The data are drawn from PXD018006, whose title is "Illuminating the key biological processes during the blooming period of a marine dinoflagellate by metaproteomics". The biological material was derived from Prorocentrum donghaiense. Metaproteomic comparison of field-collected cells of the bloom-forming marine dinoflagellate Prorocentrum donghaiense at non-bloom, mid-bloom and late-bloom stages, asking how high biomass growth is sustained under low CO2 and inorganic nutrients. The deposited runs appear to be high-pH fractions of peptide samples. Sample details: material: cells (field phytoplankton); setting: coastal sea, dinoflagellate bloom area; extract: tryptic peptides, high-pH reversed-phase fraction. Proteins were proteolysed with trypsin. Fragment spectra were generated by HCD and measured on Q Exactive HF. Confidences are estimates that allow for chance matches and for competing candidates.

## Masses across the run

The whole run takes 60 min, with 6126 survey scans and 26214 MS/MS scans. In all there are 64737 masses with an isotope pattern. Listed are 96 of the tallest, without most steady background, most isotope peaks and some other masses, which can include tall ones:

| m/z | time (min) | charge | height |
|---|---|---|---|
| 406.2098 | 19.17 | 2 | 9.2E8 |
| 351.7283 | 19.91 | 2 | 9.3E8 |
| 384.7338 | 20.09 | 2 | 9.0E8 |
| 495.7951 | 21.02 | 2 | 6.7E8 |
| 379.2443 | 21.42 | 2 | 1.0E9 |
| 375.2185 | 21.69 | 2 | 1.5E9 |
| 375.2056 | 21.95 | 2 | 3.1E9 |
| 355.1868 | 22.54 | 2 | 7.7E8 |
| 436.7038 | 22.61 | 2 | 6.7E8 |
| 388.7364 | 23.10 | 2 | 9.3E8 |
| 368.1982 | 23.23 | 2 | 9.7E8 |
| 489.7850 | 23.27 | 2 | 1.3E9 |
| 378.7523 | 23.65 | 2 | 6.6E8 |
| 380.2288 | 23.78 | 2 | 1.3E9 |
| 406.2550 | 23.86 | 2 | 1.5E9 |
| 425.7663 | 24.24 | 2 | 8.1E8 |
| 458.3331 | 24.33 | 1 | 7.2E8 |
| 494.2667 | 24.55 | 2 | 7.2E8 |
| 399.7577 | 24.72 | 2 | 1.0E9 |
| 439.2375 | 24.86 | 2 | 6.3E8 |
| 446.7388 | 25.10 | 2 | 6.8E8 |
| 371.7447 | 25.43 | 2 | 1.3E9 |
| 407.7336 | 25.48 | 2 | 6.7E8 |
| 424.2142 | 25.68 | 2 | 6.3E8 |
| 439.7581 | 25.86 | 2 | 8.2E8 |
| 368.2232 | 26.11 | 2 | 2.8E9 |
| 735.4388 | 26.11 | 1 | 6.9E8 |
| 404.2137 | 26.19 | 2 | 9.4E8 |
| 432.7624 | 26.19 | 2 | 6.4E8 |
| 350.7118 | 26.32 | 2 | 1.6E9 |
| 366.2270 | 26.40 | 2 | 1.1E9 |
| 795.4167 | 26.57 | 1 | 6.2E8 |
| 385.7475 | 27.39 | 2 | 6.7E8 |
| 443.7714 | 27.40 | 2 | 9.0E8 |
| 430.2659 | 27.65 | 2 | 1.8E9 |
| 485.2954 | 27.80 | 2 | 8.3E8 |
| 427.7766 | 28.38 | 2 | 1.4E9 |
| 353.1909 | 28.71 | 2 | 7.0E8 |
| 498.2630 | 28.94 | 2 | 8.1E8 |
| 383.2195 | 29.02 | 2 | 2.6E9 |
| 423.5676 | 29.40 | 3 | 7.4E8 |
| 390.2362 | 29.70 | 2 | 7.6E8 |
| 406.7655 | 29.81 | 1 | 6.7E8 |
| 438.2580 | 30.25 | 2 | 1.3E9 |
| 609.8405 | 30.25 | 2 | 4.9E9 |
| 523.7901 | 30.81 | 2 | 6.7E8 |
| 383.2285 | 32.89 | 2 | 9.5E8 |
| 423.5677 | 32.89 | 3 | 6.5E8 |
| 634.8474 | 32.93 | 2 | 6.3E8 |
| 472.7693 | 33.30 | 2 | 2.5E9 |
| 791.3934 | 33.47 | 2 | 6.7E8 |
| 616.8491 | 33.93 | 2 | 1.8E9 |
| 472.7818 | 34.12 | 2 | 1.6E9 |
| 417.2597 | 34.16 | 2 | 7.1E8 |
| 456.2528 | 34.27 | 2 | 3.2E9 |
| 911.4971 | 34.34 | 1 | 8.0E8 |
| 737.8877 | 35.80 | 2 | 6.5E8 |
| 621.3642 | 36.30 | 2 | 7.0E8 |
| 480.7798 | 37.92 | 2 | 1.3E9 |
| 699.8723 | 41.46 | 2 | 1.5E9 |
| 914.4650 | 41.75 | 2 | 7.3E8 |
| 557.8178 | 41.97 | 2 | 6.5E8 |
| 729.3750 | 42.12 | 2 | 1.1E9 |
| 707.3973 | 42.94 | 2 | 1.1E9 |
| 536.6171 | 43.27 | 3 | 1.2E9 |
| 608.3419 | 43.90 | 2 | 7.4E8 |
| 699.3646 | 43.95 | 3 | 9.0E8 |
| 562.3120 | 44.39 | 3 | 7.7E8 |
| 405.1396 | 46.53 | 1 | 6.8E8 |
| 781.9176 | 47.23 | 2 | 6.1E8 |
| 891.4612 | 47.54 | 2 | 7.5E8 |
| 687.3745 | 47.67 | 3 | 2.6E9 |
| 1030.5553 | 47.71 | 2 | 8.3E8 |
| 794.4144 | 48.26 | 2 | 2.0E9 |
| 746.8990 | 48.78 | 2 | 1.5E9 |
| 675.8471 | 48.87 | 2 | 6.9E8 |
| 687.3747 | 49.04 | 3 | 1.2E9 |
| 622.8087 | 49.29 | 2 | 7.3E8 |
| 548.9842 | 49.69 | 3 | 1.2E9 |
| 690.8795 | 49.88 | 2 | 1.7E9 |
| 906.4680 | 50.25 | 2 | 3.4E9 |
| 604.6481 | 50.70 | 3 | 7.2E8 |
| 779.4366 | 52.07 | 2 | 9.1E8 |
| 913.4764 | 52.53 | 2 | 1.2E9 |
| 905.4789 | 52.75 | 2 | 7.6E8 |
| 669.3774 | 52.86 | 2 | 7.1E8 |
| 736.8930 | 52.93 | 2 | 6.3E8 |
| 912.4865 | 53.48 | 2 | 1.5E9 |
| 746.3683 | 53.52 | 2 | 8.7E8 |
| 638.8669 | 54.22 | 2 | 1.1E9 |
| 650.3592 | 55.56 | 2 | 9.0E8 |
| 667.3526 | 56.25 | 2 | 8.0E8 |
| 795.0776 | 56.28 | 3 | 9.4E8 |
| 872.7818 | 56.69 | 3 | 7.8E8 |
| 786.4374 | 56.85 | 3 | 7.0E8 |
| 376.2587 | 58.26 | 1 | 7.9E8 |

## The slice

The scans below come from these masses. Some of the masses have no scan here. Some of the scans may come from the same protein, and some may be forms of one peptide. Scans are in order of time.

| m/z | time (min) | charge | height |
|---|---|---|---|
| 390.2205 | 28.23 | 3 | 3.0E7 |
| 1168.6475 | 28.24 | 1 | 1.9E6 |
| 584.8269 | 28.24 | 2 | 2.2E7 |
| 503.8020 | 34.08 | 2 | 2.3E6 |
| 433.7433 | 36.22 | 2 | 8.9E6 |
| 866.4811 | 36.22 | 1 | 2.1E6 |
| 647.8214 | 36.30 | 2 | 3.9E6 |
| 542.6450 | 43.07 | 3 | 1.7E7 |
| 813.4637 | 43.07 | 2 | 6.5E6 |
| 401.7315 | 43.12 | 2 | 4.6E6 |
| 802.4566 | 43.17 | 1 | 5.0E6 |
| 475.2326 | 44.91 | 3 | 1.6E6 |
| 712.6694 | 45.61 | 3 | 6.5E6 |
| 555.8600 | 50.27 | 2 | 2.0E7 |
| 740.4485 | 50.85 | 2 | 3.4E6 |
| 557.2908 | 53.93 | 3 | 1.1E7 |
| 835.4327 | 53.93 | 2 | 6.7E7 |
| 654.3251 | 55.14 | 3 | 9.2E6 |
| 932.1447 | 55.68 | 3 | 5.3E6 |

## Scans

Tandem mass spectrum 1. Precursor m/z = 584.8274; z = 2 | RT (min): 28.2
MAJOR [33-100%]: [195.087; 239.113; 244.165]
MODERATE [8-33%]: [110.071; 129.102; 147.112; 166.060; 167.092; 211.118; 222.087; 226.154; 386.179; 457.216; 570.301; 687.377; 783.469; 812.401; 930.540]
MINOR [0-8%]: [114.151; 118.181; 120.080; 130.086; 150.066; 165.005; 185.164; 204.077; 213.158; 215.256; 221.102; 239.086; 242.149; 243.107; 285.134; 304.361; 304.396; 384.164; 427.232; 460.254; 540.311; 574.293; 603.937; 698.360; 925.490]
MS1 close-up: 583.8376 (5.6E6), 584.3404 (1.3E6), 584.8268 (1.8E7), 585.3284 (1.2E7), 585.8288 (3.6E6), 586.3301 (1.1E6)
Fragment matches:
ion	m/z
y1	147.112
y2	244.165
y7	783.469
y8	930.540
b2	239.113
b3	386.179
b4	457.216
b5	570.301
b6	698.360
b7	812.401
b8	925.490
y1-H2O	129.102
y1-NH3	130.086
y2-H2O	226.154
b2-H2O	221.102
a2	211.118
int LQ	242.149
int QN	243.107
int HF	285.134
int ALQN	427.232
int FALQ	460.254
immonium H	110.071
immonium F	120.080
Suggested sequence: THFALQNIPK [very strong]
Protein: PCI domain-containing protein (PCOR1329_LOCUS64424, A0ABN9W960, Prorocentrum cordatum)

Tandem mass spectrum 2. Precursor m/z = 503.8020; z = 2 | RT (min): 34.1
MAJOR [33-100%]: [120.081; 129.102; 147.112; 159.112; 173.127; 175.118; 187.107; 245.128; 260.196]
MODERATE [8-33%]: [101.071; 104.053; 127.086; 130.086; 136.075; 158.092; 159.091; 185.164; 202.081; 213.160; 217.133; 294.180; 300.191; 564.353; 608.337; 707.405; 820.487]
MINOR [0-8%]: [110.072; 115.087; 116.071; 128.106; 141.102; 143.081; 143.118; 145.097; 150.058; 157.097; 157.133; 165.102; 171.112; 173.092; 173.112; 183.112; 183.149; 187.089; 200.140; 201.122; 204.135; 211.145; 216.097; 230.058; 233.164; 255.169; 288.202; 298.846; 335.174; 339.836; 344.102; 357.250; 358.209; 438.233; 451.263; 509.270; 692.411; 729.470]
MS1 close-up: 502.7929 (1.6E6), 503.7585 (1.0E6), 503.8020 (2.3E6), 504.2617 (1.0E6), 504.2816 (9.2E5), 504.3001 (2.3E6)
Fragment matches:
ion	m/z
y1	147.112
y2	294.180
y4	438.233
y5	509.270
y6	608.337
y7	707.405
y8	820.487
b2	187.107
b3	300.191
y1-H2O	129.102
y1-NH3	130.086
a2	159.112
int VA-CO	143.118
int VA	171.112
int VL-CO	185.164
int VL	213.160
int AGS	216.097
immonium F	120.081
Suggested sequence: SVLVVAGSFK [strong]
Protein: AAA+ ATPase domain-containing protein (PCOR1329_LOCUS2224, A0ABN9PEF7, Prorocentrum cordatum)

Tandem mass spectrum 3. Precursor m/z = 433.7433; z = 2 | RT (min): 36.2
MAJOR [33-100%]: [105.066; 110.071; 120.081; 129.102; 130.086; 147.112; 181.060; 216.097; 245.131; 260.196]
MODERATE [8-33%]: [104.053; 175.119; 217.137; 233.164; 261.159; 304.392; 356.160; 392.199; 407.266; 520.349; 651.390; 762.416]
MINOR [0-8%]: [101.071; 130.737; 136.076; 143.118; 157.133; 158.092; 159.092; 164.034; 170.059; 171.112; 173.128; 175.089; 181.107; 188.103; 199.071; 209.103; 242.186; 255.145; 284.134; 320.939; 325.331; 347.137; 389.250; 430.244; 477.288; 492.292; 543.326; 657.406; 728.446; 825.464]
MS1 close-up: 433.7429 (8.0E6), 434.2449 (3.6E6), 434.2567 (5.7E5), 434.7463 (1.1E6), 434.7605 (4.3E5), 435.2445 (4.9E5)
Fragment matches:
ion	m/z
y1	147.112
y2	260.196
y3	407.266
y4	520.349
y5	651.390
b2	216.097
b3	347.137
y1-H2O	129.102
y1-NH3	130.086
y2-H2O	242.186
y6-NH3	762.416
b2-NH3	199.071
a2	188.103
int ML-CO	217.137
int LF-CO	233.164
int ML	245.131
int LF	261.159
int MLF	392.199
immonium Q	101.071
immonium M	104.053
immonium F	120.081
Suggested sequence: SQMLFLK [strong]
Protein: B30.2/SPRY domain-containing protein (PCOR1329_LOCUS51436, A0ABN9UT66, Prorocentrum cordatum)

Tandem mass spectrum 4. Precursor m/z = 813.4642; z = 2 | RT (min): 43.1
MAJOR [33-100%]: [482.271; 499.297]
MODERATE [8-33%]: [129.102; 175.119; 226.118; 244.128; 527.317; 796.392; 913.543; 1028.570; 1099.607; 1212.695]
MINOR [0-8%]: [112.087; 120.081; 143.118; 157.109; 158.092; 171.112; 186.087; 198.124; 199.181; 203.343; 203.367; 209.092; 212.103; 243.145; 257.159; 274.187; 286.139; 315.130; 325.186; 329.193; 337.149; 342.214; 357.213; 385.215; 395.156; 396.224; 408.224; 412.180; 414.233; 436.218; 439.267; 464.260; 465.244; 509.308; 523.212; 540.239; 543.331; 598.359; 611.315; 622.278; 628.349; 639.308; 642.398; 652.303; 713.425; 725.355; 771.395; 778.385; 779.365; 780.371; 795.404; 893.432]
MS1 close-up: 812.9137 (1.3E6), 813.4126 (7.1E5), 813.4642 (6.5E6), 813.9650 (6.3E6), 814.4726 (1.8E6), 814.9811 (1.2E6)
Fragment matches:
ion	m/z
y1	175.119
y3	329.193
y6	642.398
y7	713.425
y9	913.543
y10	1028.570
y11	1099.607
y12	1212.695
b2	171.112
b3	286.139
b4	414.233
b5	527.317
b6	598.359
y1-H2O	157.109
y1-NH3	158.092
b4-H2O	396.224
b5-H2O	509.308
a2	143.118
int IDK	357.213
immonium R-NH3	112.087
Suggested sequence: GIDKLADTVAVTLGPR [very strong]
Protein: Uncharacterized protein (PCOR1329_LOCUS47556, A0ABN9UD93, Prorocentrum cordatum)

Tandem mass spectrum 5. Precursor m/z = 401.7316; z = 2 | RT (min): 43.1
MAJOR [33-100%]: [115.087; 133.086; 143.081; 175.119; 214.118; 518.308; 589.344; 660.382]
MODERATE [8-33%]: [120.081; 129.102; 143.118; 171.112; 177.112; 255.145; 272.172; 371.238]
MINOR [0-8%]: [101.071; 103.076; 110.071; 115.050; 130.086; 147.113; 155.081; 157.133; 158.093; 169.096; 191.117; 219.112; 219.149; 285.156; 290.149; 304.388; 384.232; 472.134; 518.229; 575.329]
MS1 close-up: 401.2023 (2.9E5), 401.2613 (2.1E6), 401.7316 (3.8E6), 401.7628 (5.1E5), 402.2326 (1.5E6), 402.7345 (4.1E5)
Fragment matches:
ion	m/z
y1	175.119
y2	272.172
y3	371.238
y4	518.308
y5	589.344
y6	660.382
b1	143.081
b2	214.118
b3	285.156
y1-NH3	158.093
y2-NH3	255.145
a1	115.087
int AF-CO	191.117
int AF	219.112
int AAF	290.149
immonium F	120.081
Suggested sequence: [Carbamyl]-VAAFVPR [strong]
Protein: a variant or close relative of 40S ribosomal protein S23 (PMIC02512_LOCUS1708, A0A7S2TBJ9, Prorocentrum micans)

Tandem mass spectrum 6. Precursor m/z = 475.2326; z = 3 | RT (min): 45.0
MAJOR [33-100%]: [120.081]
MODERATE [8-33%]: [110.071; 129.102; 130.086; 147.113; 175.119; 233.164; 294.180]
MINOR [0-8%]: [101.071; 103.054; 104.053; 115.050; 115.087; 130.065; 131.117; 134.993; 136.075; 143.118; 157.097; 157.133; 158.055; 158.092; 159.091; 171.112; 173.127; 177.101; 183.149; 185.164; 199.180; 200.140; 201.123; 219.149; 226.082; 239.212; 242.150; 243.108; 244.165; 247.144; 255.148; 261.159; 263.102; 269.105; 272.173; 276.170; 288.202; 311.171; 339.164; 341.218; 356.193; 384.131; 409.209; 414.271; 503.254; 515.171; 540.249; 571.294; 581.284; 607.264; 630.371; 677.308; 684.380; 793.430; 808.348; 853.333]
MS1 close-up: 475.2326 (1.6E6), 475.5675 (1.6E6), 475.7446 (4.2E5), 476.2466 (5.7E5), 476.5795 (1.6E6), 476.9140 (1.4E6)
Fragment matches:
ion	m/z
y1	147.113
y2	294.180
y3	409.209
y4	540.249
y5	677.308
y6	808.348
b2	261.159
b4	503.254
y1-H2O	129.102
y1-NH3	130.086
y2-H2O	276.170
a2	233.164
int LQ	242.150
int QN	243.108
int DF	263.102
int MH	269.105
int LQN	356.193
int HMD	384.131
int MHMD	515.171
immonium Q	101.071
immonium M	104.053
immonium H	110.071
immonium F	120.081
Suggested sequence: FLQNLMHMDFK [very strong]
Protein: Flavodoxin-like domain-containing protein (PCOR1329_LOCUS46028, A0ABN9U9E5, Prorocentrum cordatum)

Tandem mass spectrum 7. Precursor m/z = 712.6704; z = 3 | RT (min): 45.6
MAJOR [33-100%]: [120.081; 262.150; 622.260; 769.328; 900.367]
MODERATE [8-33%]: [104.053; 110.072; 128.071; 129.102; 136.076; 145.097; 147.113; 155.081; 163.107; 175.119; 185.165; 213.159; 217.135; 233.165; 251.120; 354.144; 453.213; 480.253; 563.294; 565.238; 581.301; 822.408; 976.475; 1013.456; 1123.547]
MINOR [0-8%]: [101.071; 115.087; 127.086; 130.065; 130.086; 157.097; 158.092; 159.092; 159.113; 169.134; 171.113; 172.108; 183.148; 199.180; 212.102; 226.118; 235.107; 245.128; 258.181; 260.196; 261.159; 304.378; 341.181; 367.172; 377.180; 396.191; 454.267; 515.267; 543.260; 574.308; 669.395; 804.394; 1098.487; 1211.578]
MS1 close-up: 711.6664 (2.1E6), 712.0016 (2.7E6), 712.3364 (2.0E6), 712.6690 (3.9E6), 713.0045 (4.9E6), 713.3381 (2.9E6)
Fragment matches:
ion	m/z
y1	175.119
y2	262.150
y3	377.180
y5	565.238
y6	622.260
y7	769.328
y8	900.367
y9	1013.456
b4	367.172
b5	480.253
b6	581.301
b9	822.408
b11	976.475
b12	1123.547
y1-NH3	158.092
b6-H2O	563.294
b9-H2O	804.394
a2	101.071
int GP-CO	127.086
int GP	155.081
int GPG	212.102
int FI-CO	233.165
int FI	261.159
immonium M	104.053
immonium H	110.072
immonium F	120.081
Suggested sequence: AGHTLTPSGPGFIMFGGMDSR [very strong]
Protein: a variant or close relative of AAA+ ATPase domain-containing protein (PCOR1329_LOCUS2224, A0ABN9PEF7, Prorocentrum cordatum)

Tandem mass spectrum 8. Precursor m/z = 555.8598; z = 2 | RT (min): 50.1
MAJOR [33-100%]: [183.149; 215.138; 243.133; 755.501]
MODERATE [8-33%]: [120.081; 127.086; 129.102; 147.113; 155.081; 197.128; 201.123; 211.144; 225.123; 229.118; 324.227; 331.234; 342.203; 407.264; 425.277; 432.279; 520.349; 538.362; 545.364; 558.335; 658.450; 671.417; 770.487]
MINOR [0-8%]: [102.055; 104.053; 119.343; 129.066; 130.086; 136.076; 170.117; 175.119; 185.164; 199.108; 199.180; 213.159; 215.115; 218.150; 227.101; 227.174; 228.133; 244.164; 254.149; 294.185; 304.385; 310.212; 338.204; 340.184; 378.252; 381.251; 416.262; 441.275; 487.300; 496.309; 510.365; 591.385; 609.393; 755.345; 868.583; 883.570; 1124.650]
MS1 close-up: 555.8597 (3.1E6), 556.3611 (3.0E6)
Fragment matches:
ion	m/z
y1	147.113
y2	218.150
y3	331.234
y4	432.279
y5	545.364
y6	658.450
y7	755.501
y7^2	378.252
y8	868.583
b2	243.133
y1-H2O	129.102
y1-NH3	130.086
y2-NH3	201.123
b2-H2O	225.123
b3-H2O	338.204
a1	102.055
a2	215.138
int IP-CO	183.149
int LI-CO	199.180
int IP	211.144
int LI	227.174
int LIP	324.227
int PILT	425.277
int PILTI	538.362
int PILTIA	609.393
Suggested sequence: ELIPILTIAK [weak]; alternatively ELIPILTLAK [weak]
I/L variants: identical fragment masses.
Protein: Uncharacterized protein (PCOR1329_LOCUS47556, A0ABN9UD93, Prorocentrum cordatum)

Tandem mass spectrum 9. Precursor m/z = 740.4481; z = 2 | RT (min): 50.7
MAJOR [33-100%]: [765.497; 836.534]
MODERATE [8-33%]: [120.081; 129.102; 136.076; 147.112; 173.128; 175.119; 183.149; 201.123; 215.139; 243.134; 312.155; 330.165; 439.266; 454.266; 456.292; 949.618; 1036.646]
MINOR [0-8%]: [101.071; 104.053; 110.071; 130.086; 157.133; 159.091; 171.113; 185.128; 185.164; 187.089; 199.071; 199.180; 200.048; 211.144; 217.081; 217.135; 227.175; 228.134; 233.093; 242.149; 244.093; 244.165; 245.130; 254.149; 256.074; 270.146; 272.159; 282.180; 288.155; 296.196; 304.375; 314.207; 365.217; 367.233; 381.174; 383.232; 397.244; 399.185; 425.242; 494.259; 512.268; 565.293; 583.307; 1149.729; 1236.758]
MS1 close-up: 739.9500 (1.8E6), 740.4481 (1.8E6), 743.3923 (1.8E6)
Fragment matches:
ion	m/z
y1	175.119
y4	456.292
y7	765.497
y8	836.534
y9	949.618
y10	1036.646
y11	1149.729
y12	1236.758
b2	243.134
b3	330.165
y4-NH3	439.266
b3-H2O	312.155
b4-H2O	425.242
b5-H2O	512.268
a2	215.139
int LA-CO	157.133
int SL-CO	173.128
int PL-CO	183.149
int LA	185.128
int ES-H2O	199.071
int SL	201.123
int PL	211.144
int ES	217.081
int SLA-H2O	254.149
int SLS-H2O	270.146
int SLA	272.159
int LAP	282.180
int SLS	288.155
int LSL-H2O	296.196
int LSL	314.207
Suggested sequence: LESLSLAPLVPLAR picked at isotope +1 [very strong]
Protein: RNA-directed RNA polymerase (PCOR1329_LOCUS76215, A0ABN9XF69, Prorocentrum cordatum)

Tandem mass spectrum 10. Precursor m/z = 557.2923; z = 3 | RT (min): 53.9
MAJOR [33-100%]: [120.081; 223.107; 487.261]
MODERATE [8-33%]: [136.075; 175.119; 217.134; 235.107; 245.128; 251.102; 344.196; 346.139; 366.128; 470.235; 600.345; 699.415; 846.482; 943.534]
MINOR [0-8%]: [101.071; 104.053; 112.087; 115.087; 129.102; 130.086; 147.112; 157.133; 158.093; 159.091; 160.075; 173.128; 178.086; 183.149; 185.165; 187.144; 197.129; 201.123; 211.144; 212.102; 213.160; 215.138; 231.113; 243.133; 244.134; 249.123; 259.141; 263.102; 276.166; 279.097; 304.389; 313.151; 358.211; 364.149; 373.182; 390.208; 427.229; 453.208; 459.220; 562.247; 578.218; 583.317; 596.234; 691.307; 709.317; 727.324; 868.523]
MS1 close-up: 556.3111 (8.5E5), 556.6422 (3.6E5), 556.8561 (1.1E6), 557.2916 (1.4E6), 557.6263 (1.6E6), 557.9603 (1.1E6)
Fragment matches:
ion	m/z
y1	175.119
y2	276.166
y3	390.208
y4	487.261
y4^2	244.134
y5	600.345
y6	699.415
y7	846.482
y8	943.534
b2	251.102
b3	366.128
b6	727.324
y1-NH3	158.093
y2-NH3	259.141
y3-NH3	373.182
y4-NH3	470.235
y5-NH3	583.317
b5-H2O	596.234
b6-H2O	709.317
a2	223.107
int LP-CO	183.149
int VI-CO	185.165
int TL-CO	187.144
int TL-H2O	197.129
int LP	211.144
int PN	212.102
int VI	213.160
int TL	215.138
int PF-CO	217.134
int FT-H2O	231.113
int DF-CO	235.107
int PF	245.128
int FT	249.123
int DF	263.102
int YD	279.097
int PNT	313.151
int PFV	344.196
int DFT-H2O	346.139
int LPF	358.211
int DFT	364.149
immonium R-NH3	112.087
immonium F	120.081
immonium Y	136.075
Suggested sequence: SYDFTLPFVIPNTR [very strong]
Protein: GMP phosphodiesterase delta subunit domain-containing protein (PCOR1329_LOCUS56796, A0ABN9VCH6, Prorocentrum cordatum)

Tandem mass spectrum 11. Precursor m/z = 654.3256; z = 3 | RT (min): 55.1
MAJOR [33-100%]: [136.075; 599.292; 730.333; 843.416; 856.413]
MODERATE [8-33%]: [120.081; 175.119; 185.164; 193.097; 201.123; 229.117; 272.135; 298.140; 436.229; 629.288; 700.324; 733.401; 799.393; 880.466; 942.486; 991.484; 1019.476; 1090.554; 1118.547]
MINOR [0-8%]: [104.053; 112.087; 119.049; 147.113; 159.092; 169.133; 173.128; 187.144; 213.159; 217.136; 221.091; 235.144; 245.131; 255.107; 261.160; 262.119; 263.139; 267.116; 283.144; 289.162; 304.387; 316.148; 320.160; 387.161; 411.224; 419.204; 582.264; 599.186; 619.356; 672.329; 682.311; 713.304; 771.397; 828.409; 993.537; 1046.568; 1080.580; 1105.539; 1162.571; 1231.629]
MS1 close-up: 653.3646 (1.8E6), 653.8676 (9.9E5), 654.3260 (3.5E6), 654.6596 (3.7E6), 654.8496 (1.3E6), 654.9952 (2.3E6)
Fragment matches:
ion	m/z
y1	175.119
y2	289.162
y3	436.229
y4	599.292
y5	730.333
y6	843.416
y7	942.486
y8	1105.539
y9	1162.571
b2	272.135
b3	387.161
b5	629.288
b6	700.324
b7	799.393
b8	856.413
b9	1019.476
b10	1118.547
b11	1231.629
y3-NH3	419.204
y4-NH3	582.264
y5-NH3	713.304
b2-NH3	255.107
b6-H2O	682.311
a6	672.329
a7	771.397
a9	991.484
a10	1090.554
int VL-CO	185.164
int GY-CO	193.097
int DL-CO	201.123
int VL	213.159
int LM-CO	217.136
int GY	221.091
int DL	229.117
int YV-CO	235.144
int LM	245.131
int FN	262.119
int YV	263.139
int VGY	320.160
immonium M	104.053
immonium R-NH3	112.087
immonium F	120.081
immonium Y	136.075
Suggested sequence: RDDLEAVGYVLMYFNR [very strong]
Protein: a variant or close relative of Casein kinase I (PCOR1329_LOCUS20076, A0ABN9RI83, Prorocentrum cordatum)

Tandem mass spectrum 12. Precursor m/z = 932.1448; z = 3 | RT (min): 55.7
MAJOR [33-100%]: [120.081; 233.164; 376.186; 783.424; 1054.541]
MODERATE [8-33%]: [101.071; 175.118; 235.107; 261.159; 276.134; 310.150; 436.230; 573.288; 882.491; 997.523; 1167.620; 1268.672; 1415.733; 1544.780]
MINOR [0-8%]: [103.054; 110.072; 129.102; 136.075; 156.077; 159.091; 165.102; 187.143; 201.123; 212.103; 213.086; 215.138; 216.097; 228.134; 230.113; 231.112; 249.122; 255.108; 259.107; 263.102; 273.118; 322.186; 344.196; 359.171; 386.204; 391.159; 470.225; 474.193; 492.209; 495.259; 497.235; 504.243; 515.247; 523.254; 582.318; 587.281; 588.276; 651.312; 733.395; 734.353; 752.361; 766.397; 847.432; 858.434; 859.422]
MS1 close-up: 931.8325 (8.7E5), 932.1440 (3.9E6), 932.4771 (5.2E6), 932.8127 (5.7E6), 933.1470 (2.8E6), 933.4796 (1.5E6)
Fragment matches:
ion	m/z
y1	175.118
y2	322.186
y3	436.230
y4	573.288
y6	783.424
y7	882.491
y8	997.523
y9	1054.541
y10	1167.620
y11	1268.672
y12	1415.733
y13	1544.780
b2	261.159
b3	376.186
b4	523.254
b5	651.312
b6	752.361
y6-NH3	766.397
b6-H2O	734.353
b7-H2O	847.432
a2	233.164
a4	495.259
int TI-CO	187.143
int QT-H2O	212.103
int TI	215.138
int TN	216.097
int NL	228.134
int QT	230.113
int FT-H2O	231.112
int DF-CO	235.107
int FT	249.122
int GTN-H2O	255.108
int DF	263.102
int GTN	273.118
int FQ	276.134
int IGTN	386.204
int DFQ	391.159
int DFQT	492.209
int LDFQ	504.243
immonium Q	101.071
immonium H	110.072
immonium F	120.081
Suggested sequence: FLDFQTIGTNLEFTIGDVPLHNFR [very strong]
Protein: GMP phosphodiesterase delta subunit domain-containing protein (PCOR1329_LOCUS56796, A0ABN9VCH6, Prorocentrum cordatum)

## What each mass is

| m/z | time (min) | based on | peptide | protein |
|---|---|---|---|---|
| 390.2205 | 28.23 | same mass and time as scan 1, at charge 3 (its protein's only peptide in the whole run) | THFALQNIPK | PCI domain-containing protein (A0ABN9W960) (rests on one peptide) |
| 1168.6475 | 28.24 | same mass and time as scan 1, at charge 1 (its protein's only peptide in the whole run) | THFALQNIPK | PCI domain-containing protein (A0ABN9W960) (rests on one peptide) |
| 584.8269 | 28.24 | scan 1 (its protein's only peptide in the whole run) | THFALQNIPK | PCI domain-containing protein (A0ABN9W960) (rests on one peptide) |
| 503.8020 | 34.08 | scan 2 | SVLVVAGSFK | AAA+ ATPase domain-containing protein (A0ABN9PEF7) |
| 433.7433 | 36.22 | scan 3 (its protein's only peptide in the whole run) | SQMLFLK | B30.2/SPRY domain-containing protein (A0ABN9UT66) (rests on one peptide) |
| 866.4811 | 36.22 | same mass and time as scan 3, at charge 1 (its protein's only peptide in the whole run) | SQMLFLK | B30.2/SPRY domain-containing protein (A0ABN9UT66) (rests on one peptide) |
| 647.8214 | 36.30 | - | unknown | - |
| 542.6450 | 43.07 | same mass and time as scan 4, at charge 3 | GIDKLADTVAVTLGPR | Uncharacterized protein (A0ABN9UD93) |
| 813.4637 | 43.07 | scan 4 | GIDKLADTVAVTLGPR | Uncharacterized protein (A0ABN9UD93) |
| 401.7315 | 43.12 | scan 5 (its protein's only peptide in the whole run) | [Carbamyl]-VAAFVPR | a variant or close relative of 40S ribosomal protein S23 (A0A7S2TBJ9) (rests on one peptide) |
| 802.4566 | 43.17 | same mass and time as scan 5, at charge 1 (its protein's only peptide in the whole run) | [Carbamyl]-VAAFVPR | a variant or close relative of 40S ribosomal protein S23 (A0A7S2TBJ9) (rests on one peptide) |
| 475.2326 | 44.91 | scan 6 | FLQNLMHMDFK | Flavodoxin-like domain-containing protein (A0ABN9U9E5) |
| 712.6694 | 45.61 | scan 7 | AGHTLTPSGPGFIMFGGMDSR | a variant or close relative of AAA+ ATPase domain-containing protein (A0ABN9PEF7) |
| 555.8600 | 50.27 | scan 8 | ELIPILTIAK (I or L uncertain) | Uncharacterized protein (A0ABN9UD93) |
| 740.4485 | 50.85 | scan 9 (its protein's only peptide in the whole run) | LESLSLAPLVPLAR picked at isotope +1 | RNA-directed RNA polymerase (A0ABN9XF69) (rests on one peptide) |
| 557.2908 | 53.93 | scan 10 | SYDFTLPFVIPNTR | GMP phosphodiesterase delta subunit domain-containing protein (A0ABN9VCH6) |
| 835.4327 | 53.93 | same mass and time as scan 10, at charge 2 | SYDFTLPFVIPNTR | GMP phosphodiesterase delta subunit domain-containing protein (A0ABN9VCH6) |
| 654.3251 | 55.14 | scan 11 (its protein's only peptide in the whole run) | RDDLEAVGYVLMYFNR | a variant or close relative of Casein kinase I (A0ABN9RI83) (rests on one peptide) |
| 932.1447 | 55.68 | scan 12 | FLDFQTIGTNLEFTIGDVPLHNFR | GMP phosphodiesterase delta subunit domain-containing protein (A0ABN9VCH6) |

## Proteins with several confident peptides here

- Scans 2 and 7: 2 peptides of AAA+ ATPase domain-containing protein (PCOR1329_LOCUS2224, A0ABN9PEF7, Prorocentrum cordatum) or of its close relatives.
- Scans 4 and 8: 2 peptides of Uncharacterized protein (PCOR1329_LOCUS47556, A0ABN9UD93, Prorocentrum cordatum). These scans cover residues 154-169 and 374-383 of its 687 residues.
- Scans 10 and 12: 2 peptides of GMP phosphodiesterase delta subunit domain-containing protein (PCOR1329_LOCUS56796, A0ABN9VCH6, Prorocentrum cordatum). These scans cover residues 82-105 and 119-132 of its 197 residues.